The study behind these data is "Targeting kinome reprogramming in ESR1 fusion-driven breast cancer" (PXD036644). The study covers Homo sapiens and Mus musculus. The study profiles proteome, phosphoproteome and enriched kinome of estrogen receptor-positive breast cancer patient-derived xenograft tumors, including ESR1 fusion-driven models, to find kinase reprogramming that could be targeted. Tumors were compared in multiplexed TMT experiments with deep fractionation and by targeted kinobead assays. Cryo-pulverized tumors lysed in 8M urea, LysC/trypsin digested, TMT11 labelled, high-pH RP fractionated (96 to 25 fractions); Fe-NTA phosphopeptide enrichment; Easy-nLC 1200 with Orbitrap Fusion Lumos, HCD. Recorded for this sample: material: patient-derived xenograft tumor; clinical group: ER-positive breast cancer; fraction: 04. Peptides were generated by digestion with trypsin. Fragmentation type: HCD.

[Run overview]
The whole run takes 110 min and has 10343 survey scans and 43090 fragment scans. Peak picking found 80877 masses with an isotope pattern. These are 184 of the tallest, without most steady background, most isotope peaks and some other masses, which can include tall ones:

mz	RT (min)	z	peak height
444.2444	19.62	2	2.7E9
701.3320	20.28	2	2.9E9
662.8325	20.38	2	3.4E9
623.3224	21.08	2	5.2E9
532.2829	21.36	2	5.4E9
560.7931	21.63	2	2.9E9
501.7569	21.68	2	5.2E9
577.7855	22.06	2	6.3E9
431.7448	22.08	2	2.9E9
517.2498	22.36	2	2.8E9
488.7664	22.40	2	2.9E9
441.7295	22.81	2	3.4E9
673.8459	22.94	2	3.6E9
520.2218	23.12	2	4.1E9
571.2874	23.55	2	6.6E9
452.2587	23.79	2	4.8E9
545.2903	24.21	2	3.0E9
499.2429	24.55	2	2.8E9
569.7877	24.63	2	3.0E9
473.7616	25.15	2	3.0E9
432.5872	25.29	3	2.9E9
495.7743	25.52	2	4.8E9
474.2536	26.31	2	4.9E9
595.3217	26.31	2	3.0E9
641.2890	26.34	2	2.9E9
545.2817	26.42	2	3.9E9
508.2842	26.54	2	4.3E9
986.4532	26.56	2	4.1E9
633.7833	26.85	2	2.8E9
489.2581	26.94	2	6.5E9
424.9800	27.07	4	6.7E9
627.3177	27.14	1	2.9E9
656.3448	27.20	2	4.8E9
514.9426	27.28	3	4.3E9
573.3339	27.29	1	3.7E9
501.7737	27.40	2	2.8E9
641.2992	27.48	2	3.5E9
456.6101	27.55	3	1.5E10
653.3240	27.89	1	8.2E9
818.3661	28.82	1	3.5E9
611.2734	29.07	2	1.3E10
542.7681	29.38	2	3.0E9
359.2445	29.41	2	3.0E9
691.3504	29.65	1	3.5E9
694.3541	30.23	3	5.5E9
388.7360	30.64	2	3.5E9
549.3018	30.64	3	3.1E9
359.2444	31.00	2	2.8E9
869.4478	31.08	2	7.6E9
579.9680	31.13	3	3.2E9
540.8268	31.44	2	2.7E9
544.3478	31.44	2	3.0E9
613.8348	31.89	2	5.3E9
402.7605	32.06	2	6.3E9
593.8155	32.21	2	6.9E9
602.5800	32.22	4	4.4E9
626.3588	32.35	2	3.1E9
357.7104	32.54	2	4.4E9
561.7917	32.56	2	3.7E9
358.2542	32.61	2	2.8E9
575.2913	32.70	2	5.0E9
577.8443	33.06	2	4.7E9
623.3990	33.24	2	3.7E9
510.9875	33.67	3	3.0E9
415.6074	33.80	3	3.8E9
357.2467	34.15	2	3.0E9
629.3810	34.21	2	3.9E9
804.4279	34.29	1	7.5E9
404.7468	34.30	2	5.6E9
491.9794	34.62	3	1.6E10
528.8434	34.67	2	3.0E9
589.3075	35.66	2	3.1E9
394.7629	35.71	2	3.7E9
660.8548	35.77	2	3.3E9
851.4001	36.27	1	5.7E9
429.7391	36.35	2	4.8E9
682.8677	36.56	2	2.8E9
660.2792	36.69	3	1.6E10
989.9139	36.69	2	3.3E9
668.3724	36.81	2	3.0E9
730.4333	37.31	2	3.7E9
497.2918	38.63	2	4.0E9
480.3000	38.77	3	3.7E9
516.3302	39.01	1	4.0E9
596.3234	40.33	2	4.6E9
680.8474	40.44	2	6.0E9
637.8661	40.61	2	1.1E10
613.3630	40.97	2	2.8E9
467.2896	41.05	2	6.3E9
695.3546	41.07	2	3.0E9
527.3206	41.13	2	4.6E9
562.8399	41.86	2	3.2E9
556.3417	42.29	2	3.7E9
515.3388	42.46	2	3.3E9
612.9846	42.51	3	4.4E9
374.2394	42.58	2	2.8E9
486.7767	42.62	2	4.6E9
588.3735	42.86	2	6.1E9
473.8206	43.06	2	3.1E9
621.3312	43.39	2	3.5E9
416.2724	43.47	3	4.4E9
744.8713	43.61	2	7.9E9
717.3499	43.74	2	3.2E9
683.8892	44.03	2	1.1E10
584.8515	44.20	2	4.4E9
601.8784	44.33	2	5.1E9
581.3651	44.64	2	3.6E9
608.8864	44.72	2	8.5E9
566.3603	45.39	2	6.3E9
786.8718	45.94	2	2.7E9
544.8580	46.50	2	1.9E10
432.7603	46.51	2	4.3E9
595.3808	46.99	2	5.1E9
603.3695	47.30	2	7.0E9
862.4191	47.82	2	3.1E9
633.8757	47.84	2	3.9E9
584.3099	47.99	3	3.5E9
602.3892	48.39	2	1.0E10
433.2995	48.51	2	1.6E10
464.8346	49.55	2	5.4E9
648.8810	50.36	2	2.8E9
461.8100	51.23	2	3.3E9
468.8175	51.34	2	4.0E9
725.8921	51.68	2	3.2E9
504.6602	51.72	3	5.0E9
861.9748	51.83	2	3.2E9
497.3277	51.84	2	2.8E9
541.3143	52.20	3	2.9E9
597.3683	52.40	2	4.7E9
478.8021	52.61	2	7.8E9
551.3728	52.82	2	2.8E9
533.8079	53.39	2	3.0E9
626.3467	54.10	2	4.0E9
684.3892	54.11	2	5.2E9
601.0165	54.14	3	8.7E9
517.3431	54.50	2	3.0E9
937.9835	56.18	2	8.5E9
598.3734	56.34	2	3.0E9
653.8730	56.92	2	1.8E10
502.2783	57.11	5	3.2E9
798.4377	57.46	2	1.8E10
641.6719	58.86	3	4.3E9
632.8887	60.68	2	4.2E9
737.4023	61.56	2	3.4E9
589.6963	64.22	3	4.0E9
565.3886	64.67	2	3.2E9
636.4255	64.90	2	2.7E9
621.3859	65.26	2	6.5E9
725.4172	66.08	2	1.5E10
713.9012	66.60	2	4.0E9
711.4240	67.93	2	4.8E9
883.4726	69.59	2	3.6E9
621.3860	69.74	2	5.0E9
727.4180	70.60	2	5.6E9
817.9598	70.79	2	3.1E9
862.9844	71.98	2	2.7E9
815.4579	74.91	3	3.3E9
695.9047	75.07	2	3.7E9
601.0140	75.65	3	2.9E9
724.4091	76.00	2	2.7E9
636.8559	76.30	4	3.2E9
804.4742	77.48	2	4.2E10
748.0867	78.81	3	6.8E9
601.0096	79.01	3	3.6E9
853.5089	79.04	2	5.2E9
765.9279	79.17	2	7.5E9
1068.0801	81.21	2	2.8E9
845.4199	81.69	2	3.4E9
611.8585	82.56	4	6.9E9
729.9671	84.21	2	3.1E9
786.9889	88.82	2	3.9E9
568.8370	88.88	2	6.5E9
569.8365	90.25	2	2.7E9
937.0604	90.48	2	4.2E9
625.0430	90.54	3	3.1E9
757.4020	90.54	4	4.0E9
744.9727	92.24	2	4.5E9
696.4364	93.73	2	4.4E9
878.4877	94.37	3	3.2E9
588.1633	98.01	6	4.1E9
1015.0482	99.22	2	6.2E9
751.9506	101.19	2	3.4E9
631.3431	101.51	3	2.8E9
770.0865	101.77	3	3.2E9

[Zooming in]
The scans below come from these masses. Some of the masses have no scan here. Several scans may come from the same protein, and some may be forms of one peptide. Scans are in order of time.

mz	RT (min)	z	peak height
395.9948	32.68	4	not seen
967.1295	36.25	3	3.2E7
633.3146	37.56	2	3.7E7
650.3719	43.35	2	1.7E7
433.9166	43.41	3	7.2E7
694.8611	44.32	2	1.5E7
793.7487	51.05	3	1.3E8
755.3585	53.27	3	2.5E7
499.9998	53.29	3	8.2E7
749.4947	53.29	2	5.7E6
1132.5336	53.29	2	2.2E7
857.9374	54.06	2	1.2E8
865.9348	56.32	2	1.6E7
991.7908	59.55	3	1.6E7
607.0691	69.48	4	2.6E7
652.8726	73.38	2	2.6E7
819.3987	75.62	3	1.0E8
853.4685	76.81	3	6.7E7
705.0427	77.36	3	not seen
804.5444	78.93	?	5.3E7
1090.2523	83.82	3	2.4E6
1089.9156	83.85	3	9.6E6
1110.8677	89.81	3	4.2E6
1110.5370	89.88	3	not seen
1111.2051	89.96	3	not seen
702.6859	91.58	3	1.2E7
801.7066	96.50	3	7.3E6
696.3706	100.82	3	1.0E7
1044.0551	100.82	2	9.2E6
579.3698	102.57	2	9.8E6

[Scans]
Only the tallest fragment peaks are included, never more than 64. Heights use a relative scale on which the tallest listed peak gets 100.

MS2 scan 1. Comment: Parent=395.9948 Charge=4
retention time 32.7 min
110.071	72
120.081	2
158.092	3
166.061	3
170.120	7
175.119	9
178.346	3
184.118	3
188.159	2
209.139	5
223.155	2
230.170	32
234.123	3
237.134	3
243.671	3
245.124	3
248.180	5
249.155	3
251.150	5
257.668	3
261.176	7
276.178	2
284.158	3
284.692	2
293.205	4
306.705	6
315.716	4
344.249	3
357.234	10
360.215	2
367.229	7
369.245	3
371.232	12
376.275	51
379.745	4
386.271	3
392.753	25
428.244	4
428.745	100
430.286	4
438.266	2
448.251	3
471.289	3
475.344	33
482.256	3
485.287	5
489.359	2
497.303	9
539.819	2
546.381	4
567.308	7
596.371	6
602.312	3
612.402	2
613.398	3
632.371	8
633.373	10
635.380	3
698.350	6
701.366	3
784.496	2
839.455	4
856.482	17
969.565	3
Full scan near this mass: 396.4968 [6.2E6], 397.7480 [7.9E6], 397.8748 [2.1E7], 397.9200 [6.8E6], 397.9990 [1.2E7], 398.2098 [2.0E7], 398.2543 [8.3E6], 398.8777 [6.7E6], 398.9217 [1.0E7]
Putative peptide: (tmt)-RQVQDLHVK(tmt) (confidence 99%)
Annotated peaks: 110.071 -> immonium H, 209.139 -> HV-CO internal, 223.155 -> LH-CO internal, 230.170 -> intact tag, 237.134 -> HV internal, 249.155 -> b2-NH3 2+, 251.150 -> LH internal, 257.668 -> b2 2+, 306.705 -> y3 2+, 371.232 -> b4 2+, 376.275 -> y1, 386.271 -> b1, 428.745 -> b5 2+, 475.344 -> y2, 485.287 -> b6 2+, 497.303 -> b2-NH3, 596.371 -> b3-NH3, 612.402 -> y3, 613.398 -> b3, 839.455 -> b5-NH3, 856.482 -> b5, 969.565 -> b6

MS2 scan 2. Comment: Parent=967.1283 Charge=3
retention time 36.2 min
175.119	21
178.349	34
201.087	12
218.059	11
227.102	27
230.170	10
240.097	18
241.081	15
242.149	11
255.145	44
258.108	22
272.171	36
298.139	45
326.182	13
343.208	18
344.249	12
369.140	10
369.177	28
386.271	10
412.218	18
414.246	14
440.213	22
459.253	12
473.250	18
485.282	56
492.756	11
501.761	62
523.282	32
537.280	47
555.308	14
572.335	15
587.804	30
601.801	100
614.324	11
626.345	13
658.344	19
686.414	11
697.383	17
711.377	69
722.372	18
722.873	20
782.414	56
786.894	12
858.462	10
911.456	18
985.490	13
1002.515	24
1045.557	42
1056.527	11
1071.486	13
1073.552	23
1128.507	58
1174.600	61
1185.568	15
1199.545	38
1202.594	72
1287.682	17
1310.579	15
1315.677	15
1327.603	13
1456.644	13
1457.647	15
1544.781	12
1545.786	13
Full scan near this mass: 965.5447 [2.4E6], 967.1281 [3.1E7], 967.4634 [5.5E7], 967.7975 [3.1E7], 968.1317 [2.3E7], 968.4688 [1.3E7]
Putative peptide: (tmt)-RGEAASGSGAELQEQAGC(cam)EAPEAAAPR (confidence 99%)
Annotated peaks: 175.119 -> y1, 201.087 -> EA internal, 218.059 -> GC(cam) internal, 227.102 -> PE internal, 230.170 -> intact tag, 240.097 -> QE-H2O internal, 242.149 -> LQ internal, 255.145 -> y2-NH3, 258.108 -> QE internal, 272.171 -> y2, 298.139 -> EAP internal, 326.182 -> y3-NH3, 343.208 -> y3, 369.177 -> APEA internal, 386.271 -> b1, 414.246 -> y4, 440.213 -> PEAAA internal, 473.250 -> b8 2+, 485.282 -> y5, 492.756 -> b9-H2O 2+, 501.761 -> b9 2+, 537.280 -> b10 2+, 555.308 -> b3-NH3, 572.335 -> b3, 601.801 -> b11 2+, 614.324 -> y6, 626.345 -> b4-NH3, 658.344 -> b12 2+, 697.383 -> b5-NH3, 711.377 -> y7, 722.372 -> b13 2+, 722.873 -> b13 2+ 13C, 782.414 -> y8, 786.894 -> b14 2+, 858.462 -> b7, 911.456 -> y9, 985.490 -> b9-NH3, 1002.515 -> b9, 1045.557 -> a10, 1056.527 -> b10-NH3, 1071.486 -> y10, 1073.552 -> b10, 1128.507 -> y11, 1174.600 -> a11, 1185.568 -> b11-NH3, 1199.545 -> y12, 1202.594 -> b11, 1287.682 -> a12, 1310.579 -> y13-NH3, 1315.677 -> b12, 1327.603 -> y13, 1456.644 -> y14, 1457.647 -> y14 13C

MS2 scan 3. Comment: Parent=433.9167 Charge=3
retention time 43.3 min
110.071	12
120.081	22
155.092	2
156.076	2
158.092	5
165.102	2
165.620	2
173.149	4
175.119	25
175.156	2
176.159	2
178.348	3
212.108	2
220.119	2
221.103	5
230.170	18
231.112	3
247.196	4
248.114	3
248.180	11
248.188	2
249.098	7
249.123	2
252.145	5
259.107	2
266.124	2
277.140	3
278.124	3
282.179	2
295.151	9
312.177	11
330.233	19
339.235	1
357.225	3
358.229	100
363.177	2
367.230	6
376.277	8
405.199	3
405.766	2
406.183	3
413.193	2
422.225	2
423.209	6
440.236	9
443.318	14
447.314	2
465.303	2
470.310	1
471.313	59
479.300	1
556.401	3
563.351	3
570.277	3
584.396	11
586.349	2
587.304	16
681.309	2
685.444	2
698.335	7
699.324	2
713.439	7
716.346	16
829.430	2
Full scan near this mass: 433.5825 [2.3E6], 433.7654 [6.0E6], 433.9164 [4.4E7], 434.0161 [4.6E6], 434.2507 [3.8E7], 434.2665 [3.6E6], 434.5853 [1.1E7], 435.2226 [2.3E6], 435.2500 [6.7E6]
Putative peptide: (tmt)-QLIEFQHR (confidence 99%)
Annotated peaks: 110.071 -> immonium H, 120.081 -> immonium F, 158.092 -> y1-NH3, 175.119 -> y1, 212.108 -> y3-NH3 2+, 230.170 -> intact tag, 266.124 -> QH internal, 295.151 -> y2-NH3, 312.177 -> y2, 330.233 -> a1, 358.229 -> b1, 413.193 -> FQH internal, 422.225 -> y3-H2O, 423.209 -> y3-NH3, 440.236 -> y3, 443.318 -> a2, 471.313 -> b2, 556.401 -> a3, 570.277 -> y4-NH3, 584.396 -> b3, 587.304 -> y4, 685.444 -> a4, 698.335 -> y5-H2O, 699.324 -> y5-NH3, 713.439 -> b4, 716.346 -> y5, 829.430 -> y6

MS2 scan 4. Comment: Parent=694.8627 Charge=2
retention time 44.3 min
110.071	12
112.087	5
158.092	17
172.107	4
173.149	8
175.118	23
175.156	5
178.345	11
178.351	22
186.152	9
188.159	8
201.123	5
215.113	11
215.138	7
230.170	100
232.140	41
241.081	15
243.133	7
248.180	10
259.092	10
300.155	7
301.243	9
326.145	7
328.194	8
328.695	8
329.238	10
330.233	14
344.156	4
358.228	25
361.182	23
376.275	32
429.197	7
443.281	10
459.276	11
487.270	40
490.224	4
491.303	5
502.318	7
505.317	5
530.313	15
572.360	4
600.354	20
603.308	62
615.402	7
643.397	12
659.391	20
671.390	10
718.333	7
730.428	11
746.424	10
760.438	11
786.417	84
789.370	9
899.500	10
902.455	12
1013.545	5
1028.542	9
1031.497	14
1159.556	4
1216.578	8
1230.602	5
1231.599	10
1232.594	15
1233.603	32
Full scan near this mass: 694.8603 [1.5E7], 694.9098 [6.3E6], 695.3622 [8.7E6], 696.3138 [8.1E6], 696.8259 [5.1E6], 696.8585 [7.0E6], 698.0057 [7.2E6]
Putative peptide: (tmt)-QEIADIEEGR (confidence 99%)
Annotated peaks: 112.087 -> immonium R-NH3, 158.092 -> y1-NH3, 175.118 -> y1, 215.113 -> y2-NH3, 215.138 -> EI-CO internal, 230.170 -> intact tag, 232.140 -> y2, 241.081 -> EE-H2O internal, 243.133 -> EI internal, 259.092 -> EE internal, 300.155 -> IAD internal, 330.233 -> a1, 344.156 -> y3-NH3, 358.228 -> b1, 361.182 -> y3, 429.197 -> EIAD internal, 459.276 -> a2, 487.270 -> b2, 490.224 -> y4, 572.360 -> a3, 600.354 -> b3, 603.308 -> y5, 671.390 -> b4, 718.333 -> y6, 786.417 -> b5, 789.370 -> y7, 899.500 -> b6, 902.455 -> y8, 1028.542 -> b7, 1031.497 -> y9
Another precursor seems to contribute: (tmt)-VNSLSPADK(tmt)/2 at m/z 694.91, with 376.275 -> y1, 443.281 -> b2, 491.303 -> y2, 530.313 -> b3, 643.397 -> b4, 659.391 -> y4, 730.428 -> b5, 746.424 -> y5, 1013.545 -> b8

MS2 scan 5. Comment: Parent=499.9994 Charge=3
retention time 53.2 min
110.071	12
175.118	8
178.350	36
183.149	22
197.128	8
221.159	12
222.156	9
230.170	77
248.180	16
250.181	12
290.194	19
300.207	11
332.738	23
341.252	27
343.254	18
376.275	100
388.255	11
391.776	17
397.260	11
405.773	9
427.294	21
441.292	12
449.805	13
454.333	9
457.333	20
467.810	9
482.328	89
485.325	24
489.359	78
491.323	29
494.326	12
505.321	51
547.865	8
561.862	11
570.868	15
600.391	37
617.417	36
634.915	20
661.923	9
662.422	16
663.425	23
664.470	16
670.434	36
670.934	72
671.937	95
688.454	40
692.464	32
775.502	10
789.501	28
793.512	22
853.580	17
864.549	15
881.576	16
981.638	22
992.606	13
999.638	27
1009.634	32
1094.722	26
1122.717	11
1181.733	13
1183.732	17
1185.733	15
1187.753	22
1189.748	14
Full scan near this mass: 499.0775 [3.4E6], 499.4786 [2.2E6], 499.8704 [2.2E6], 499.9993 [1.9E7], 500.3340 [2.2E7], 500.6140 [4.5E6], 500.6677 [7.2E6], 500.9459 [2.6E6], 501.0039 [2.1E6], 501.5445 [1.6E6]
Putative peptide: (tmt)-LRPITAQLK(tmt) (confidence 99%)
Annotated peaks: 230.170 -> intact tag, 250.181 -> b2 2+, 290.194 -> b3-NH3 2+, 343.254 -> b1, 376.275 -> y1, 397.260 -> b5-NH3 2+, 405.773 -> b5 2+, 441.292 -> b6 2+, 482.328 -> b2-NH3, 489.359 -> y2, 494.326 -> parent-NH3 3+, 505.321 -> b7 2+, 561.862 -> b8 2+, 600.391 -> y3-NH3, 617.417 -> y3, 688.454 -> y4, 692.464 -> b4-NH3, 789.501 -> y5, 793.512 -> b5-NH3, 853.580 -> a6, 864.549 -> b6-NH3, 881.576 -> b6, 981.638 -> a7, 992.606 -> b7-NH3, 999.638 -> y7, 1009.634 -> b7, 1094.722 -> a8, 1122.717 -> b8

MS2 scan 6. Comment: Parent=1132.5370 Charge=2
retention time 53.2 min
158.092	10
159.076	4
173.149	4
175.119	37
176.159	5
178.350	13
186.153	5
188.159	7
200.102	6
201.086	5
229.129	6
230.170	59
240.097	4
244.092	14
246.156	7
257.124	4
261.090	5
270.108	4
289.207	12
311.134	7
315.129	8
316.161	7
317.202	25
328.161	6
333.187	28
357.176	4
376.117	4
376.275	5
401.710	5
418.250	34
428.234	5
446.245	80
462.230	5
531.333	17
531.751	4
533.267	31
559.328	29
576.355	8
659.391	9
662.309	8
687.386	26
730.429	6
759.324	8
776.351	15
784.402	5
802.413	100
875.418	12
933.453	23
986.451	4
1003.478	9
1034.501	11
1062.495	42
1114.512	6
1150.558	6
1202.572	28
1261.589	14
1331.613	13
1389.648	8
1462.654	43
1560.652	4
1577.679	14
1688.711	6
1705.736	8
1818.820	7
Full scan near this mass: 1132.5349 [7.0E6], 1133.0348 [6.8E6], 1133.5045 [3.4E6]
Putative peptide: (tmt)-SELQDMEAQQVNEAESAR (confidence 99%)
Annotated peaks: 158.092 -> y1-NH3, 159.076 -> SA internal, 175.119 -> y1, 200.102 -> AQ internal, 201.086 -> EA internal, 229.129 -> y2-NH3, 230.170 -> intact tag, 244.092 -> QD internal, 246.156 -> y2, 257.124 -> QQ internal, 261.090 -> ME internal, 289.207 -> a1, 315.129 -> NEA internal, 316.161 -> y3-NH3, 317.202 -> b1, 328.161 -> AQQ internal, 333.187 -> y3, 357.176 -> LQD internal, 376.117 -> DME internal, 418.250 -> a2, 428.234 -> b2-H2O, 446.245 -> b2, 462.230 -> y4, 531.333 -> a3, 533.267 -> y5, 559.328 -> b3, 659.391 -> a4, 662.309 -> y6, 687.386 -> b4, 759.324 -> y7-NH3, 776.351 -> y7, 784.402 -> b5-H2O, 802.413 -> b5, 875.418 -> y8, 933.453 -> b6, 986.451 -> y9-NH3, 1003.478 -> y9, 1034.501 -> a7, 1062.495 -> b7, 1114.512 -> y10-NH3, 1202.572 -> y11, 1261.589 -> b9, 1331.613 -> y12, 1389.648 -> b10, 1462.654 -> y13, 1560.652 -> y14-NH3, 1577.679 -> y14, 1688.711 -> y15-NH3, 1705.736 -> y15, 1818.820 -> y16

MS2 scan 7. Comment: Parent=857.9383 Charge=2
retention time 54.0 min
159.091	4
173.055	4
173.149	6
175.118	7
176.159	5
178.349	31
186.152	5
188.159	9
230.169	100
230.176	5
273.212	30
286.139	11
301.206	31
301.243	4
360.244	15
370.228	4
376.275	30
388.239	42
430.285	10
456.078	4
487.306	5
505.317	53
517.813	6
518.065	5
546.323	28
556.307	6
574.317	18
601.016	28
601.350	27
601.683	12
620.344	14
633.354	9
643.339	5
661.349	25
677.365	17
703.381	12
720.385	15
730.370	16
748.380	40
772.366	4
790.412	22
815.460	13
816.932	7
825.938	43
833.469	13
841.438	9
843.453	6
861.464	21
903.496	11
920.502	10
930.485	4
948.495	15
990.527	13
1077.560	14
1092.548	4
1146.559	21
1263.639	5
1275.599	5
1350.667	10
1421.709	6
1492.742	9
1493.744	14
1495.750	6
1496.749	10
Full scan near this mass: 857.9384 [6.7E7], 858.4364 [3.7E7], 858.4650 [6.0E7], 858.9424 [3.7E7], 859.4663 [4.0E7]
Putative peptide: (tmt)-ASWSSLSM(ox)DEK(tmt) (confidence 99%)
Annotated peaks: 159.091 -> immonium W, 230.169 -> intact tag, 273.212 -> a1, 301.206 -> b1, 360.244 -> a2, 370.228 -> b2-H2O, 376.275 -> y1, 388.239 -> b2, 487.306 -> y2-H2O, 505.317 -> y2, 546.323 -> a3, 556.307 -> b3-H2O, 574.317 -> b3, 620.344 -> y3, 633.354 -> a4, 643.339 -> b4-H2O, 661.349 -> b4, 703.381 -> y4-CH4SO, 720.385 -> a5, 730.370 -> b5-H2O, 748.380 -> b5, 790.412 -> y5-CH4SO, 825.938 -> parent-CH4SO 2+, 833.469 -> a6, 843.453 -> b6-H2O, 861.464 -> b6, 903.496 -> y6-CH4SO, 920.502 -> a7, 930.485 -> b7-H2O, 948.495 -> b7, 990.527 -> y7-CH4SO, 1077.560 -> y8-CH4SO, 1146.559 -> b9-CH4SO, 1263.639 -> y9-CH4SO, 1275.599 -> b10-CH4SO, 1350.667 -> y10-CH4SO

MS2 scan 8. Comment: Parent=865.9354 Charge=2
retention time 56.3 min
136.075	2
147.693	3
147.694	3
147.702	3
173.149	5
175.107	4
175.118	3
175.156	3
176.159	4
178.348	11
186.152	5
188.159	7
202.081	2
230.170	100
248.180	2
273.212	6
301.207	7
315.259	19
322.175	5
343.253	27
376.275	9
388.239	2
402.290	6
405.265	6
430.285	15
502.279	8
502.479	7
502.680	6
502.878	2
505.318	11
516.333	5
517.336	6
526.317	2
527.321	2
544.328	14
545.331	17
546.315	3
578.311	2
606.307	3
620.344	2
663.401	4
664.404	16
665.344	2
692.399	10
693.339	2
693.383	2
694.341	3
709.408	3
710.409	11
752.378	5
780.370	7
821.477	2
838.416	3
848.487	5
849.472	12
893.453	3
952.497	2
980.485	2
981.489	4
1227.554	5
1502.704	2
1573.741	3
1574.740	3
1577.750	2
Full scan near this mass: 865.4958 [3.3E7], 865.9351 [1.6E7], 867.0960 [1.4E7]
Putative peptide: (tmt)-ASW(diox)SSLSMDEK(tmt) (confidence 40%)
Annotated peaks: 230.170 -> intact tag, 273.212 -> a1, 301.207 -> b1, 376.275 -> y1, 388.239 -> b2, 505.318 -> y2, 578.311 -> a3, 606.307 -> b3, 620.344 -> y3, 665.344 -> a4, 693.339 -> b4, 752.378 -> a5, 780.370 -> b5, 838.416 -> y5, 893.453 -> b6, 952.497 -> a7, 980.485 -> b7

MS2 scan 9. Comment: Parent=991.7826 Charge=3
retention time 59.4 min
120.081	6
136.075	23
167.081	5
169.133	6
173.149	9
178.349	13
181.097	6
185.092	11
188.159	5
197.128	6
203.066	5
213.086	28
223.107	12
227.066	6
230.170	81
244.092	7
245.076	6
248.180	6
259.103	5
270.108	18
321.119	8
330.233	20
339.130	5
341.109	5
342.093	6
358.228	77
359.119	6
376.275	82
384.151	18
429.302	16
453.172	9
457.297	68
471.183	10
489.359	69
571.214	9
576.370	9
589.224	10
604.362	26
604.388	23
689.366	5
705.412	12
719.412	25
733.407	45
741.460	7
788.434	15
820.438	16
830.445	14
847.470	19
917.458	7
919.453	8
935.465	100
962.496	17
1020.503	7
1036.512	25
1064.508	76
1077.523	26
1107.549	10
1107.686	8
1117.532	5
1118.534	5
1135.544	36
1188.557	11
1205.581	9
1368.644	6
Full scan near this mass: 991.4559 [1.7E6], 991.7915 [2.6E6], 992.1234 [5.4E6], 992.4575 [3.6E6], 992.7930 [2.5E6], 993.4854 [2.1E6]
Putative peptide: (tmt)-QVFESDEAPDGNSYQDDQDDLK(tmt) (confidence 90%)
Annotated peaks: 120.081 -> immonium F, 136.075 -> immonium Y, 185.092 -> PD-CO internal, 203.066 -> SD internal, 213.086 -> PD internal, 227.066 -> DE-H2O internal, 230.170 -> intact tag, 244.092 -> QD internal, 245.076 -> DE internal, 259.103 -> GNS internal, 270.108 -> PDG internal, 330.233 -> a1, 358.228 -> b1, 359.119 -> QDD internal, 376.275 -> y1, 384.151 -> PDGN internal, 429.302 -> a2, 457.297 -> b2, 471.183 -> PDGNS internal, 489.359 -> y2, 576.370 -> a3, 604.362 -> b3, 604.388 -> y3, 705.412 -> a4, 719.412 -> y4, 733.407 -> b4, 820.438 -> b5, 830.445 -> y5-NH3, 847.470 -> y5, 917.458 -> b6-H2O, 935.465 -> b6, 962.496 -> y6, 1036.512 -> a7, 1064.508 -> b7, 1077.523 -> y7, 1107.549 -> a8, 1117.532 -> b8-H2O, 1118.534 -> b8-H2O 13C, 1135.544 -> b8, 1188.557 -> y8-NH3, 1205.581 -> y8, 1368.644 -> y9

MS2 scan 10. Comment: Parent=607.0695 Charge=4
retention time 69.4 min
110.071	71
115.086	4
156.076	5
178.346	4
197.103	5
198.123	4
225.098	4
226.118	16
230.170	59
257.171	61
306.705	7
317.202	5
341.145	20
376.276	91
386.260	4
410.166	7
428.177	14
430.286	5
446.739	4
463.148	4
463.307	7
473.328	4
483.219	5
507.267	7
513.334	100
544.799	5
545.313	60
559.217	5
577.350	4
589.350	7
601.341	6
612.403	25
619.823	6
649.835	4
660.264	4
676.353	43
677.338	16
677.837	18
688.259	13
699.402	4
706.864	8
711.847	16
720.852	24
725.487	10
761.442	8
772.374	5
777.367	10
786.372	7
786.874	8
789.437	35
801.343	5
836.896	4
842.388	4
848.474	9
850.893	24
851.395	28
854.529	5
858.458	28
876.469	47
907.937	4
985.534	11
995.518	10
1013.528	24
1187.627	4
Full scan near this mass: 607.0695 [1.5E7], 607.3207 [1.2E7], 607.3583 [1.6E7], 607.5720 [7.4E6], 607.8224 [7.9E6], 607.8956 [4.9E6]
Putative peptide: (tmt)-SLDMLSHPQDSMELVHK(tmt) (confidence 99%)
Annotated peaks: 110.071 -> immonium H, 197.103 -> SH-CO internal, 198.123 -> PQ-CO internal, 225.098 -> SH internal, 226.118 -> PQ internal, 230.170 -> intact tag, 257.171 -> y2 2+, 306.705 -> y3 2+, 317.202 -> b1, 341.145 -> PQD internal, 376.276 -> y1, 428.177 -> PQDS internal, 430.286 -> b2, 463.148 -> DSME internal, 507.267 -> b7 2+, 513.334 -> y2, 545.313 -> b3, 559.217 -> PQDSM internal, 612.403 -> y3, 619.823 -> b9 2+, 649.835 -> y9-NH3 2+, 676.353 -> b4, 677.338 -> b10 2+, 677.837 -> b10 2+ 13C, 688.259 -> PQDSME internal, 711.847 -> b11-H2O 2+, 720.852 -> b11 2+, 725.487 -> y4, 761.442 -> a5, 777.367 -> b12-H2O 2+, 786.372 -> b12 2+, 786.874 -> b12 2+ 13C, 789.437 -> b5, 842.388 -> b13-NH3 2+, 848.474 -> a6, 850.893 -> b13 2+, 851.395 -> b13 2+ 13C, 854.529 -> y5, 858.458 -> b6-H2O, 876.469 -> b6, 985.534 -> a7, 995.518 -> b7-H2O, 1013.528 -> b7, 1187.627 -> y8

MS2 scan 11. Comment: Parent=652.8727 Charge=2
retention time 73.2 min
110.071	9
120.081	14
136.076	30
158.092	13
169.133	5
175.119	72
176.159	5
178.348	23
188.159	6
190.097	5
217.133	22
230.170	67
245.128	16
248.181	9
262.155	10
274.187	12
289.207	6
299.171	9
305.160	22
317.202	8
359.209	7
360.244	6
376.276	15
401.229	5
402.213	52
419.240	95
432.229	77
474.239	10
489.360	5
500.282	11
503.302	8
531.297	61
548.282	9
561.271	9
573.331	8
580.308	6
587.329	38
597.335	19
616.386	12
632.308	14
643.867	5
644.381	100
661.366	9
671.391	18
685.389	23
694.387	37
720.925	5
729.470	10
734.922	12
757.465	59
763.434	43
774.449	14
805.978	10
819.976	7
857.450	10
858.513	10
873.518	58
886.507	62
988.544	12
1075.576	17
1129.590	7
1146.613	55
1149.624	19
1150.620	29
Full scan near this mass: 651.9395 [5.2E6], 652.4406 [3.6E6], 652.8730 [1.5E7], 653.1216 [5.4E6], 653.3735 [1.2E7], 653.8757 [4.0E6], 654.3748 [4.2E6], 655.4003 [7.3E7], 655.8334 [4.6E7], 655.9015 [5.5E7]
Putative peptide: (tmt)-SDVLLEPFR (confidence 99%)
Annotated peaks: 120.081 -> immonium F, 158.092 -> y1-NH3, 175.119 -> y1, 217.133 -> PF-CO internal, 230.170 -> intact tag, 245.128 -> PF internal, 289.207 -> a1, 305.160 -> y2-NH3, 317.202 -> b1, 401.229 -> y3-H2O, 402.213 -> y3-NH3, 419.240 -> y3, 432.229 -> b2, 503.302 -> a3, 531.297 -> b3, 548.282 -> y4, 616.386 -> a4, 643.867 -> parent-H2O 2+, 644.381 -> b4, 661.366 -> y5, 729.470 -> a5, 757.465 -> b5, 774.449 -> y6, 858.513 -> a6, 873.518 -> y7, 886.507 -> b6, 988.544 -> y8

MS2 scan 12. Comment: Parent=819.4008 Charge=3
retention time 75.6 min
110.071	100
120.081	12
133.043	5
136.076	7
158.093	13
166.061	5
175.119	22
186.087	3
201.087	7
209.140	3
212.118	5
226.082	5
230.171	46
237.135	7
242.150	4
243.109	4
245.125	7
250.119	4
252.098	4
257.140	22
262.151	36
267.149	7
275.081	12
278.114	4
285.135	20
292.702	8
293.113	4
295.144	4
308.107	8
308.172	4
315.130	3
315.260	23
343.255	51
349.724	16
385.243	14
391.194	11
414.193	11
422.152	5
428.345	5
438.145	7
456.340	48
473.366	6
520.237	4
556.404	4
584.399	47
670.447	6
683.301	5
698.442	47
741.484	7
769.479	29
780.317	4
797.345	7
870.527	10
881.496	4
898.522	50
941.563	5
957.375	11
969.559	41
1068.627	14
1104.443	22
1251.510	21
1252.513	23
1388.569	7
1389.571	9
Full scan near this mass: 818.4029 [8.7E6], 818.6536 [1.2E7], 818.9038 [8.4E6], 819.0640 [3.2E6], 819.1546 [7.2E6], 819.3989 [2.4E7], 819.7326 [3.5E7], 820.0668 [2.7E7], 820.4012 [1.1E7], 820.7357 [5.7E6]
Putative peptide: (tmt)-IIQNAEAVHFFC(cam)NYEESR (confidence 99%)
Annotated peaks: 110.071 -> immonium H, 120.081 -> immonium F, 133.043 -> immonium C(cam), 136.076 -> immonium Y, 158.093 -> y1-NH3, 175.119 -> y1, 186.087 -> NA internal, 201.087 -> AE internal, 209.140 -> VH-CO internal, 230.171 -> intact tag, 237.135 -> VH internal, 242.150 -> IQ internal, 243.109 -> QN internal, 245.125 -> y2-NH3, 250.119 -> NY-CO internal, 257.140 -> HF-CO internal, 262.151 -> y2, 267.149 -> FF-CO internal, 275.081 -> C(cam)N internal, 278.114 -> NY internal, 285.135 -> HF internal, 293.113 -> YE internal, 295.144 -> FF internal, 308.107 -> FC(cam) internal, 308.172 -> AVH internal, 315.130 -> NAE internal, 315.260 -> a1, 343.255 -> b1, 391.194 -> y3, 422.152 -> FC(cam)N internal, 428.345 -> a2, 438.145 -> C(cam)NY internal, 456.340 -> b2, 520.237 -> y4, 556.404 -> a3, 584.399 -> b3, 670.447 -> a4, 683.301 -> y5, 698.442 -> b4, 741.484 -> a5, 769.479 -> b5, 780.317 -> y6-NH3, 797.345 -> y6, 870.527 -> a6, 881.496 -> b6-NH3, 898.522 -> b6, 941.563 -> a7, 957.375 -> y7, 969.559 -> b7, 1068.627 -> b8, 1104.443 -> y8, 1251.510 -> y9, 1252.513 -> y9 13C, 1388.569 -> y10, 1389.571 -> y10 13C

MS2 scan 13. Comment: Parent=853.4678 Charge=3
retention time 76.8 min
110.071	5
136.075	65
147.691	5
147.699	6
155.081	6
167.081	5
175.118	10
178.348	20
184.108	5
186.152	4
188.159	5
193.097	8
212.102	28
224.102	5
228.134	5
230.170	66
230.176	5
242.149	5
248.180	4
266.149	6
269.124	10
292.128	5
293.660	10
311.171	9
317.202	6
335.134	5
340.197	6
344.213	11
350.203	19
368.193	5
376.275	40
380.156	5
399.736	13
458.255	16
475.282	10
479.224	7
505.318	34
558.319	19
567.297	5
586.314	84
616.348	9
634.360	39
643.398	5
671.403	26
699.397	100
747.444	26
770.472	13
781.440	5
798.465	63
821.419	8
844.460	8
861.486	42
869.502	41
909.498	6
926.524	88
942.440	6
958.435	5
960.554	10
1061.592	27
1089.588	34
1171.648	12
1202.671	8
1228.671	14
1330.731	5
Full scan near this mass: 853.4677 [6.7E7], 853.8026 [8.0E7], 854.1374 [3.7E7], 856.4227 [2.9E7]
Putative peptide: (tmt)-NNQLVAGYLQGPNVNLEEK(tmt) (confidence 99%)
Annotated peaks: 136.075 -> immonium Y, 155.081 -> GP internal, 184.108 -> PN-CO internal, 212.102 -> PN internal, 228.134 -> NL internal, 230.170 -> intact tag, 242.149 -> QL internal, 269.124 -> GPN internal, 292.128 -> AGY internal, 311.171 -> PNV internal, 344.213 -> b1, 368.193 -> GPNV internal, 376.275 -> y1, 458.255 -> b2, 505.318 -> y2, 558.319 -> a3, 586.314 -> b3, 616.348 -> y3-H2O, 634.360 -> y3, 671.403 -> a4, 699.397 -> b4, 747.444 -> y4, 770.472 -> a5, 781.440 -> b5-NH3, 798.465 -> b5, 844.460 -> y5-NH3, 861.486 -> y5, 869.502 -> b6, 909.498 -> b7-NH3, 926.524 -> b7, 960.554 -> y6, 1061.592 -> a8, 1089.588 -> b8, 1171.648 -> y8, 1202.671 -> b9, 1228.671 -> y9, 1330.731 -> b10

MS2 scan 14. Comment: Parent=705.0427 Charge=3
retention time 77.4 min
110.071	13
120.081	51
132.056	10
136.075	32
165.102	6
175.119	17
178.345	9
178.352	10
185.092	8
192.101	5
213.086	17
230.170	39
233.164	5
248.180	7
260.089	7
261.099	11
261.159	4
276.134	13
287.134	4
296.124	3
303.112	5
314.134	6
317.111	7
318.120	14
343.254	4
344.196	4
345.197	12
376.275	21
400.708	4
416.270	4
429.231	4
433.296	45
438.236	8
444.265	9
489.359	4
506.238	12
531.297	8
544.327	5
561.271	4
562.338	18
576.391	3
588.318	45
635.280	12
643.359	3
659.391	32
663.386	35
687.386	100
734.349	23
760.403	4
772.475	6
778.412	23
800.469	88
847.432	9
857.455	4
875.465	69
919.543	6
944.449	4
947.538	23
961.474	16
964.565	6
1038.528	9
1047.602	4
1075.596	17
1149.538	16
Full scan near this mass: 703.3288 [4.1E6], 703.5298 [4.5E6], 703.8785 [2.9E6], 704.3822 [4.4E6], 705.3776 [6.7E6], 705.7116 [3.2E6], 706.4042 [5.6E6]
Putative peptide: (tmt)-DVSGVLFQYPDTEGK(tmt) (confidence 99%)
Annotated peaks: 120.081 -> immonium F, 136.075 -> immonium Y, 185.092 -> PD-CO internal, 213.086 -> PD internal, 230.170 -> intact tag, 233.164 -> LF-CO internal, 261.159 -> LF internal, 276.134 -> FQ internal, 296.124 -> PDT-H2O internal, 314.134 -> PDT internal, 345.197 -> b1, 376.275 -> y1, 416.270 -> a2, 429.231 -> y6-H2O 2+, 433.296 -> y2, 438.236 -> y6 2+, 444.265 -> b2, 531.297 -> b3, 544.327 -> y3-H2O, 562.338 -> y3, 588.318 -> b4, 659.391 -> a5, 663.386 -> y4, 687.386 -> b5, 760.403 -> y5-H2O, 772.475 -> a6, 778.412 -> y5, 800.469 -> b6, 857.455 -> y6-H2O, 875.465 -> y6, 919.543 -> a7, 947.538 -> b7, 1038.528 -> y7, 1047.602 -> a8, 1075.596 -> b8

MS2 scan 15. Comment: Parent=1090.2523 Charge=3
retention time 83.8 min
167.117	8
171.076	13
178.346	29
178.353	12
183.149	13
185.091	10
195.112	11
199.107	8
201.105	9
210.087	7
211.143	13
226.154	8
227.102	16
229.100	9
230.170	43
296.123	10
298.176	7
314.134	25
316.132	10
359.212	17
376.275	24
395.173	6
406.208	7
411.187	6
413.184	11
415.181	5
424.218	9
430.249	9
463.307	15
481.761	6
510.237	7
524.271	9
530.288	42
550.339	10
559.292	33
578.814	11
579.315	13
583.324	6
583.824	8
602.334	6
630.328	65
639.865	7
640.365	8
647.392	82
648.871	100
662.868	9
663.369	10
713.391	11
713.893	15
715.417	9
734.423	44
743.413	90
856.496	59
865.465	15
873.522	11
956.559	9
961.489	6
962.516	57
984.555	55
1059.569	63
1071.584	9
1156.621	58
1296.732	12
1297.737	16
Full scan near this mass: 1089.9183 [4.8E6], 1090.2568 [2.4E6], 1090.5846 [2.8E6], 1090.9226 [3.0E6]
Putative peptide: (tmt)-EAEALLQSM(ox)GLTPESPIVPPPMSPSSK(tmt) isolated at M+1 (confidence 75%); else (tmt)-EAEALLQSMGLTPESP(ox)IVPPPMSPSSK(tmt) isolated at M+1 (confidence 10%); else (tmt)-EAEALLQSMGLTP(ox)ESPIVPPPMSPSSK(tmt) isolated at M+1 (confidence 5%)
Annotated peaks (top candidate): 167.117 -> PP-CO internal, 183.149 -> PI-CO internal, 185.091 -> SP internal, 195.112 -> PP internal, 199.107 -> TP internal, 201.105 -> PM-CO internal, 211.143 -> PI internal, 227.102 -> PE internal, 229.100 -> PM internal, 230.170 -> intact tag, 296.123 -> PES-H2O internal, 298.176 -> SPI internal, 314.134 -> PES internal, 316.132 -> PMS internal, 359.212 -> b1, 376.275 -> y1, 411.187 -> PESP internal, 413.184 -> PPMS internal, 415.181 -> TPES internal, 430.249 -> b2, 463.307 -> y2, 481.761 -> y7 2+, 510.237 -> PPPMS internal, 524.271 -> PESPI internal, 530.288 -> y8 2+, 550.339 -> y3, 559.292 -> b3, 578.814 -> y9 2+, 579.315 -> y9 2+ 13C, 602.334 -> a4, 630.328 -> b4, 647.392 -> y4, 715.417 -> a5, 734.423 -> y5, 743.413 -> b5, 856.496 -> b6, 865.465 -> y6, 956.559 -> a7, 962.516 -> y7, 984.555 -> b7, 1059.569 -> y8, 1071.584 -> b8, 1156.621 -> y9

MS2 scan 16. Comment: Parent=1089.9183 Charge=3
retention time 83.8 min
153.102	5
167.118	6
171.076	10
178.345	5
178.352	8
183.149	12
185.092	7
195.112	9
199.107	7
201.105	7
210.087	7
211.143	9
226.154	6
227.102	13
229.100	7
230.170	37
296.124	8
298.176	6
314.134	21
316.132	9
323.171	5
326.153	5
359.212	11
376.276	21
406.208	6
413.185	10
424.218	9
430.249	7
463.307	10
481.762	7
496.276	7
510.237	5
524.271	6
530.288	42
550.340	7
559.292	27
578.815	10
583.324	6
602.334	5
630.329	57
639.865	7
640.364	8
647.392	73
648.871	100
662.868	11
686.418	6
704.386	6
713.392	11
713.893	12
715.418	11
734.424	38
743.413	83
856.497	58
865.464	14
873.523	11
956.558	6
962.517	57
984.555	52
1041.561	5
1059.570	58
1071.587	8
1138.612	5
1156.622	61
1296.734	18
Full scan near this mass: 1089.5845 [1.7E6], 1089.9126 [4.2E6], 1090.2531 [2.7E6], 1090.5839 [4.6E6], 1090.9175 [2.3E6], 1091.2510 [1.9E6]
Putative peptide: (tmt)-EAEALLQSM(ox)GLTPESPIVPPPMSPSSK(tmt) (confidence 90%)
Annotated peaks: 167.118 -> PP-CO internal, 183.149 -> PI-CO internal, 185.092 -> SP internal, 195.112 -> PP internal, 199.107 -> TP internal, 201.105 -> PM-CO internal, 211.143 -> PI internal, 227.102 -> PE internal, 229.100 -> PM internal, 230.170 -> intact tag, 296.124 -> PES-H2O internal, 298.176 -> SPI internal, 314.134 -> PES internal, 316.132 -> PMS internal, 326.153 -> PPM internal, 359.212 -> b1, 376.276 -> y1, 413.185 -> PPMS internal, 430.249 -> b2, 463.307 -> y2, 481.762 -> y7 2+, 510.237 -> PPPMS internal, 524.271 -> PESPI internal, 530.288 -> y8 2+, 550.340 -> y3, 559.292 -> b3, 578.815 -> y9 2+, 602.334 -> a4, 630.329 -> b4, 647.392 -> y4, 715.418 -> a5, 734.424 -> y5, 743.413 -> b5, 856.497 -> b6, 865.464 -> y6, 956.558 -> a7, 962.517 -> y7, 984.555 -> b7, 1041.561 -> y8-H2O, 1059.570 -> y8, 1071.587 -> b8, 1138.612 -> y9-H2O, 1156.622 -> y9

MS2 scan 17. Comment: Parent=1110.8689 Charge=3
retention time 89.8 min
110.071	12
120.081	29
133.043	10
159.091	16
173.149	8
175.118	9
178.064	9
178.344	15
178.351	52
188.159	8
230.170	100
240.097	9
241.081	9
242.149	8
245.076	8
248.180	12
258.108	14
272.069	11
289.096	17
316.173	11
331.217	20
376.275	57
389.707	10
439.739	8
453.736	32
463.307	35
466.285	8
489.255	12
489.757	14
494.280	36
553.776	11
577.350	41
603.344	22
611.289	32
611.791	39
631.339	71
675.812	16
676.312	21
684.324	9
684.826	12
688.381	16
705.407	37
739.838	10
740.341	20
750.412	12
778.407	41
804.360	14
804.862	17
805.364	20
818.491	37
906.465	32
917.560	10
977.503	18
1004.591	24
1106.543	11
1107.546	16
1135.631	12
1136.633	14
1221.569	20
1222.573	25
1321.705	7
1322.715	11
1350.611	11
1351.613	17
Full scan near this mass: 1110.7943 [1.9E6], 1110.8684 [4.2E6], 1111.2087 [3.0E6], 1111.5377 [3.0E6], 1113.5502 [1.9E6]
Putative peptide: (tmt)-TYHFQAEDEQEC(cam)QIWMSVLQNSK(tmt) isolated at M+1 (confidence 90%)
Annotated peaks: 110.071 -> immonium H, 120.081 -> immonium F, 133.043 -> immonium C(cam), 159.091 -> immonium W, 230.170 -> intact tag, 240.097 -> EQ-H2O internal, 242.149 -> QI internal, 245.076 -> ED internal, 258.108 -> EQ internal, 289.096 -> C(cam)Q internal, 316.173 -> b3 2+, 331.217 -> b1, 376.275 -> y1, 389.707 -> b4 2+, 453.736 -> b5 2+, 463.307 -> y2, 466.285 -> a2, 489.255 -> b6 2+, 489.757 -> b6 2+ 13C, 494.280 -> b2, 553.776 -> b7 2+, 577.350 -> y3, 603.344 -> a3, 611.289 -> b8 2+, 611.791 -> b8 2+ 13C, 631.339 -> b3, 675.812 -> b9 2+, 676.312 -> b9 2+ 13C, 688.381 -> y4-NH3, 705.407 -> y4, 739.838 -> b10 2+, 740.341 -> b10 2+ 13C, 750.412 -> a4, 778.407 -> b4, 804.360 -> b11 2+, 804.862 -> b11 2+ 13C, 805.364 -> b11 2+ 13C2, 818.491 -> y5, 906.465 -> b5, 917.560 -> y6, 977.503 -> b6, 1004.591 -> y7, 1106.543 -> b7, 1107.546 -> b7 13C, 1135.631 -> y8, 1136.633 -> y8 13C, 1221.569 -> b8, 1222.573 -> b8 13C, 1321.705 -> y9, 1322.715 -> y9 13C, 1350.611 -> b9, 1351.613 -> b9 13C

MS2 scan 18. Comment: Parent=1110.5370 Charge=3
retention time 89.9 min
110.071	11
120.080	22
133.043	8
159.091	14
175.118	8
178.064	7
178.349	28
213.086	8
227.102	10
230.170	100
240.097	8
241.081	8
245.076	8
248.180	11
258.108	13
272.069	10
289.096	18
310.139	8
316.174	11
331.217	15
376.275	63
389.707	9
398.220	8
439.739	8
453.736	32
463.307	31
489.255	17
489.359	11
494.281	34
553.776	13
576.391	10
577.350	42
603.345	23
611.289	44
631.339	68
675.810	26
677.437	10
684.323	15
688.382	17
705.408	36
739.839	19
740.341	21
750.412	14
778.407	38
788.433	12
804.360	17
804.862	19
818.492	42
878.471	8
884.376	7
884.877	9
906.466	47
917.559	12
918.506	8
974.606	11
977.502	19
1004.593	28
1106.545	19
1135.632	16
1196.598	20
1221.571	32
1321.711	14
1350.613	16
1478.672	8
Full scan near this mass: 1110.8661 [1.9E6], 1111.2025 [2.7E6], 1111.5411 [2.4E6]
Putative peptide: (tmt)-TYHFQAEDEQEC(cam)QIWMSVLQNSK(tmt) (confidence 99%)
Annotated peaks: 110.071 -> immonium H, 120.080 -> immonium F, 133.043 -> immonium C(cam), 159.091 -> immonium W, 230.170 -> intact tag, 240.097 -> EQ-H2O internal, 245.076 -> ED internal, 258.108 -> EQ internal, 289.096 -> C(cam)Q internal, 316.174 -> b3 2+, 331.217 -> b1, 376.275 -> y1, 389.707 -> b4 2+, 453.736 -> b5 2+, 463.307 -> y2, 489.255 -> b6 2+, 494.281 -> b2, 553.776 -> b7 2+, 577.350 -> y3, 603.345 -> a3, 611.289 -> b8 2+, 631.339 -> b3, 675.810 -> b9 2+, 688.382 -> y4-NH3, 705.408 -> y4, 739.839 -> b10 2+, 740.341 -> b10 2+ 13C, 750.412 -> a4, 778.407 -> b4, 804.360 -> b11 2+, 804.862 -> b11 2+ 13C, 818.492 -> y5, 878.471 -> a5, 884.376 -> b12 2+, 884.877 -> b12 2+ 13C, 906.466 -> b5, 917.559 -> y6, 977.502 -> b6, 1004.593 -> y7, 1106.545 -> b7, 1135.632 -> y8, 1221.571 -> b8, 1321.711 -> y9, 1350.613 -> b9, 1478.672 -> b10

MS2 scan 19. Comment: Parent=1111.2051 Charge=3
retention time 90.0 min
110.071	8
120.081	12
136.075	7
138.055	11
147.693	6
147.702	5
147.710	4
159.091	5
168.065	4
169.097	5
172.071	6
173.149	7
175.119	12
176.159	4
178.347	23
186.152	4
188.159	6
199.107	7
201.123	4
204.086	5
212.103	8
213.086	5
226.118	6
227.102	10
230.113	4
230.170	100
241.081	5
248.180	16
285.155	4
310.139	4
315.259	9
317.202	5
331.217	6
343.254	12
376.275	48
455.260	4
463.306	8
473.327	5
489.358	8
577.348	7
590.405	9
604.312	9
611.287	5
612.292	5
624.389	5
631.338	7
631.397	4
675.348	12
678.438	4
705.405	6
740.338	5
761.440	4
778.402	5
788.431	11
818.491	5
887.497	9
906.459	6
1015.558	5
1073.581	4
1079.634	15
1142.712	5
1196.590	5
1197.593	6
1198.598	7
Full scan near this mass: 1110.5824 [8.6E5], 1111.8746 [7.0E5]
Putative peptide: (tmt)-TYHFQAEDEQEC(cam)QIWMSVLQNSK(tmt) isolated at M+2 (confidence 85%)
Annotated peaks: 110.071 -> immonium H, 120.081 -> immonium F, 136.075 -> immonium Y, 159.091 -> immonium W, 230.170 -> intact tag, 331.217 -> b1, 376.275 -> y1, 455.260 -> VLQN internal, 463.306 -> y2, 577.348 -> y3, 611.287 -> b8 2+, 631.338 -> b3, 705.405 -> y4, 778.402 -> b4, 818.491 -> y5, 906.459 -> b5

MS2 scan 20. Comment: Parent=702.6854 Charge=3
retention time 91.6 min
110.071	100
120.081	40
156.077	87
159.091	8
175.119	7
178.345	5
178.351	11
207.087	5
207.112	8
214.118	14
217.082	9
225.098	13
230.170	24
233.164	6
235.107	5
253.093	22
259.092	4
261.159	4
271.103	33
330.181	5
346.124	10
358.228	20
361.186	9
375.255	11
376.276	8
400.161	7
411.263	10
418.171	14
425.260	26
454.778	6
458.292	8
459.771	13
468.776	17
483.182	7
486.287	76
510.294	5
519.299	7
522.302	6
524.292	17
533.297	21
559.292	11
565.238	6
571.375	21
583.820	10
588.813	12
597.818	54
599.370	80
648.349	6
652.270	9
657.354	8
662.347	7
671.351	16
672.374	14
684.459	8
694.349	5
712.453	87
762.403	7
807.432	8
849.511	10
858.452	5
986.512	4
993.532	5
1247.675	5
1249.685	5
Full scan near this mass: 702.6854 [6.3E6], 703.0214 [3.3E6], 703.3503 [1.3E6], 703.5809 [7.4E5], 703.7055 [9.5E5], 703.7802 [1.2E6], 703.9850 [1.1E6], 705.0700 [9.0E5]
Putative peptide: (tmt)-QQILHSEEFLSFFDH (confidence 99%)
Annotated peaks: 110.071 -> immonium H, 120.081 -> immonium F, 156.077 -> y1, 207.087 -> HS-H2O internal, 207.112 -> SF-CO internal, 217.082 -> SE internal, 225.098 -> HS internal, 230.170 -> intact tag, 233.164 -> FL-CO internal, 235.107 -> SF internal, 253.093 -> y2-H2O, 259.092 -> EE internal, 261.159 -> FL internal, 271.103 -> y2, 346.124 -> SEE internal, 358.228 -> b1, 400.161 -> y3-H2O, 418.171 -> y3, 425.260 -> b5 2+, 458.292 -> a2, 459.771 -> b6-H2O 2+, 468.776 -> b6 2+, 483.182 -> HSEE internal, 486.287 -> b2, 524.292 -> b7-H2O 2+, 533.297 -> b7 2+, 565.238 -> y4, 571.375 -> a3, 588.813 -> b8-H2O 2+, 597.818 -> b8 2+, 599.370 -> b3, 652.270 -> y5, 662.347 -> b9-H2O 2+, 671.351 -> b9 2+, 684.459 -> a4, 712.453 -> b4, 762.403 -> b11-H2O 2+, 849.511 -> b5

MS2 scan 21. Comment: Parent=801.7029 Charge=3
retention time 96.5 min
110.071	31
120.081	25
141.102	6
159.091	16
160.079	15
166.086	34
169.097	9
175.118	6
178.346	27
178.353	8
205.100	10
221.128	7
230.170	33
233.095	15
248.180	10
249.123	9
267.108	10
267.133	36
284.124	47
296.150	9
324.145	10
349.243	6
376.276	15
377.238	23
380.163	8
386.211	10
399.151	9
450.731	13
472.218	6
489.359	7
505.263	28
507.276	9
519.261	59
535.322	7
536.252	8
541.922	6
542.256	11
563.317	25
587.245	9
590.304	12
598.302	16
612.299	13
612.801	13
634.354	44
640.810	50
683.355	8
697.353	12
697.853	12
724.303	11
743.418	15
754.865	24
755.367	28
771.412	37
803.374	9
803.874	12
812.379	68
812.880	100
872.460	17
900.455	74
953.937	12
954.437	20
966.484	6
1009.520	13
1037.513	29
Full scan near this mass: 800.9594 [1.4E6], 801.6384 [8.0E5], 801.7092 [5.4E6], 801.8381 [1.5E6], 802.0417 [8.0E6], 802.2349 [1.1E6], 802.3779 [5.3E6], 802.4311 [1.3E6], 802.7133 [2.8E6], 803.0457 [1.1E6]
Putative peptide: (tmt)-FWAHEHWGLDDPADVMTF (confidence 99%)
Annotated peaks: 110.071 -> immonium H, 120.081 -> immonium F, 141.102 -> PA-CO internal, 159.091 -> immonium W, 166.086 -> y1, 169.097 -> PA internal, 205.100 -> MT-CO internal, 230.170 -> intact tag, 233.095 -> MT internal, 249.123 -> y2-H2O, 267.108 -> HE internal, 267.133 -> y2, 284.124 -> DPA internal, 296.150 -> HW-CO internal, 324.145 -> HW internal, 349.243 -> a1, 377.238 -> b1, 380.163 -> y3-H2O, 386.211 -> b4 2+, 399.151 -> DDPA internal, 450.731 -> b5 2+, 472.218 -> WGLD internal, 519.261 -> b6 2+, 535.322 -> a2, 563.317 -> b2, 612.299 -> b7 2+, 612.801 -> b7 2+ 13C, 634.354 -> b3, 640.810 -> b8 2+, 697.353 -> b9 2+, 697.853 -> b9 2+ 13C, 743.418 -> a4, 754.865 -> b10 2+, 755.367 -> b10 2+ 13C, 771.412 -> b4, 803.374 -> b11-H2O 2+, 803.874 -> b11-H2O 2+ 13C, 812.379 -> b11 2+, 812.880 -> b11 2+ 13C, 872.460 -> a5, 900.455 -> b5, 953.937 -> b14 2+, 954.437 -> b14 2+ 13C, 1009.520 -> a6, 1037.513 -> b6

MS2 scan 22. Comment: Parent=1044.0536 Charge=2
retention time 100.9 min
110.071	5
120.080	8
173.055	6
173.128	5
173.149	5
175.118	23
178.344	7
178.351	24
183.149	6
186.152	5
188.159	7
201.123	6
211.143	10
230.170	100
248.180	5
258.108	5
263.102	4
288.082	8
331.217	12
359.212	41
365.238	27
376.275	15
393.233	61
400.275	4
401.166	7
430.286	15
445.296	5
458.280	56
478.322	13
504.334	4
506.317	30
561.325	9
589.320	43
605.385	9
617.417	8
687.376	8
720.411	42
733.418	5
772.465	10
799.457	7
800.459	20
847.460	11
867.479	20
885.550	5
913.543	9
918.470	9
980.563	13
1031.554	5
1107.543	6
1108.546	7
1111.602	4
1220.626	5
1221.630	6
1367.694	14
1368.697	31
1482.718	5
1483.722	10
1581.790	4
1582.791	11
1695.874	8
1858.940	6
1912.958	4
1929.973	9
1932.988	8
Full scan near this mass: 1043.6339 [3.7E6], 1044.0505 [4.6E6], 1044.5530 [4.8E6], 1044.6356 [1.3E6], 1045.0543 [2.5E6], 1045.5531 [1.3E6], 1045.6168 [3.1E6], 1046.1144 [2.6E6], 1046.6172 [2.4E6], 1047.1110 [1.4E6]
Putative peptide: (tmt)-YIVDFLMENGSITSIR (confidence 99%)
Annotated peaks: 120.080 -> immonium F, 173.128 -> SI-CO internal, 175.118 -> y1, 201.123 -> SI internal, 230.170 -> intact tag, 263.102 -> DF internal, 365.238 -> a1, 393.233 -> b1, 478.322 -> a2, 506.317 -> b2, 605.385 -> b3, 720.411 -> b4, 733.418 -> y7, 847.460 -> y8, 867.479 -> b5, 980.563 -> b6, 1107.543 -> y10, 1108.546 -> y10 13C, 1111.602 -> b7, 1220.626 -> y11, 1221.630 -> y11 13C, 1367.694 -> y12, 1482.718 -> y13, 1581.790 -> y14

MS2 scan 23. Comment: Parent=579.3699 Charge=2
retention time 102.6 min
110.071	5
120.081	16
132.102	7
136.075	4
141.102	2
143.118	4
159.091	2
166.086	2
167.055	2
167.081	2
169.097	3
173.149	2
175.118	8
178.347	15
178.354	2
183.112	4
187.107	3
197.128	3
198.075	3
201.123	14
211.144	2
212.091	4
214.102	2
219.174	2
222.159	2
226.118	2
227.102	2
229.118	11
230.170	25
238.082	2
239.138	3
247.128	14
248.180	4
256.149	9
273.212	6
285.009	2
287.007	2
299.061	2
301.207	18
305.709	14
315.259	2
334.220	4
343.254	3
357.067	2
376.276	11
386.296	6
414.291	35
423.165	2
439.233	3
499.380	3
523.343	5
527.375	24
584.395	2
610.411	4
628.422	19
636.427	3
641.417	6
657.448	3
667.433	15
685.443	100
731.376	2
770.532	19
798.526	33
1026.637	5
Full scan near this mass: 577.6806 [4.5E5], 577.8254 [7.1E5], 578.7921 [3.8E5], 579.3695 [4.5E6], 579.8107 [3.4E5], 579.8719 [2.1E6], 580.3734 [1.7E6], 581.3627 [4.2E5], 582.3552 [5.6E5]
Putative peptide: (tmt)-ALLTGLLDL (confidence 99%)
Annotated peaks: 132.102 -> y1, 229.118 -> y2-H2O, 230.170 -> intact tag, 247.128 -> y2, 273.212 -> a1, 301.207 -> b1, 386.296 -> a2, 414.291 -> b2, 499.380 -> a3, 527.375 -> b3, 610.411 -> b4-H2O, 628.422 -> b4, 657.448 -> a5, 667.433 -> b5-H2O, 685.443 -> b5, 770.532 -> a6, 798.526 -> b6, 1026.637 -> b8

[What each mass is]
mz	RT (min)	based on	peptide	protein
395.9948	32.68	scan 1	(tmt)-RQVQDLHVK(tmt)	HOOK1
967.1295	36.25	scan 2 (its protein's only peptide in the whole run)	(tmt)-RGEAASGSGAELQEQAGC(cam)EAPEAAAPR	FAM8A1 (rests on one peptide)
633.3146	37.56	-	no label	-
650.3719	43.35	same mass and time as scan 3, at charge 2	(tmt)-QLIEFQHR	HOOK1
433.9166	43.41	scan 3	(tmt)-QLIEFQHR	HOOK1
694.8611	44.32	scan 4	(tmt)-QEIADIEEGR	GLDC
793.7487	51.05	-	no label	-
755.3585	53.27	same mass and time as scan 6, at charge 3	(tmt)-SELQDMEAQQVNEAESAR	GOLGA5
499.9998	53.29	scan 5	(tmt)-LRPITAQLK(tmt)	DOCK7
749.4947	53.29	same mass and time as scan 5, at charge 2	(tmt)-LRPITAQLK(tmt)	DOCK7
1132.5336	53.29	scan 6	(tmt)-SELQDMEAQQVNEAESAR	GOLGA5
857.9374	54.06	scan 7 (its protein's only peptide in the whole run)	(tmt)-ASWSSLSM(ox)DEK(tmt)	COX4I1 (rests on one peptide)
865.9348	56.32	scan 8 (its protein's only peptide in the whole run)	(tmt)-ASW(diox)SSLSMDEK(tmt) (only a guess)	COX4I1, if the peptide is right (rests on one peptide)
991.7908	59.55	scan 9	(tmt)-QVFESDEAPDGNSYQDDQDDLK(tmt)	DOCK7
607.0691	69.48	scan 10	(tmt)-SLDMLSHPQDSMELVHK(tmt)	DYNC1I2
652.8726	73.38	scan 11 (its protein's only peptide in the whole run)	(tmt)-SDVLLEPFR	AMACR (rests on one peptide)
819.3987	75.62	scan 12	(tmt)-IIQNAEAVHFFC(cam)NYEESR	ABAT
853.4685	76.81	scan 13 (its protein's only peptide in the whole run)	(tmt)-NNQLVAGYLQGPNVNLEEK(tmt)	IL1RN (rests on one peptide)
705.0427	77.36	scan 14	(tmt)-DVSGVLFQYPDTEGK(tmt)	GLDC
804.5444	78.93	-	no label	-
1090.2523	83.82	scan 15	(tmt)-EAEALLQSM(ox)GLTPESPIVPPPMSPSSK(tmt) isolated at M+1 (site uncertain)	a variant or close relative of DYNC1I2
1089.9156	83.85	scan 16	(tmt)-EAEALLQSM(ox)GLTPESPIVPPPMSPSSK(tmt)	a variant or close relative of DYNC1I2
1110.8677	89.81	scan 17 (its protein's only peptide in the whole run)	(tmt)-TYHFQAEDEQEC(cam)QIWMSVLQNSK(tmt) isolated at M+1	ASAP2 (rests on one peptide)
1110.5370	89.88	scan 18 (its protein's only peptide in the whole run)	(tmt)-TYHFQAEDEQEC(cam)QIWMSVLQNSK(tmt)	ASAP2 (rests on one peptide)
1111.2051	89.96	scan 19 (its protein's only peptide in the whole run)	(tmt)-TYHFQAEDEQEC(cam)QIWMSVLQNSK(tmt) isolated at M+2	ASAP2 (rests on one peptide)
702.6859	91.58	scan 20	(tmt)-QQILHSEEFLSFFDH	DYNC1I2
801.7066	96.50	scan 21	(tmt)-FWAHEHWGLDDPADVMTF	ABAT
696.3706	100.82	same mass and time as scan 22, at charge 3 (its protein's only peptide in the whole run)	(tmt)-YIVDFLMENGSITSIR	EIF2B3 (rests on one peptide)
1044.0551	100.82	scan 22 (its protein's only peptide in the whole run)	(tmt)-YIVDFLMENGSITSIR	EIF2B3 (rests on one peptide)
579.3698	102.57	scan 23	(tmt)-ALLTGLLDL	ABAT

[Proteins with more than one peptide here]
- Scans 1 and 3: 2 peptides of Protein Hook homolog 1 (HOOK1, Q9UJC3, Homo sapiens). These scans cover residues 281-288 and 376-384 of its 728 residues.
- Scans 4 and 14: 2 peptides of Glycine dehydrogenase (decarboxylating), mitochondrial (GLDC, P23378, Homo sapiens). These scans cover residues 258-272 and 928-937 of its 1020 residues.
- Scans 5 and 9: 2 peptides of Dedicator of cytokinesis protein 7 (DOCK7, Q96N67, Homo sapiens). These scans cover residues 156-177 and 502-510 of its 2140 residues.
- Scans 10, 15, 16 and 20: 3 peptides of Cytoplasmic dynein 1 intermediate chain 2 (DYNC1I2, Q13409, Homo sapiens) or of its close relatives.
- Scans 12, 21 and 23: 3 peptides of 4-aminobutyrate aminotransferase, mitochondrial (ABAT, P80404, Homo sapiens). These scans cover residues 64-81, 338-355 and 414-422 of its 500 residues.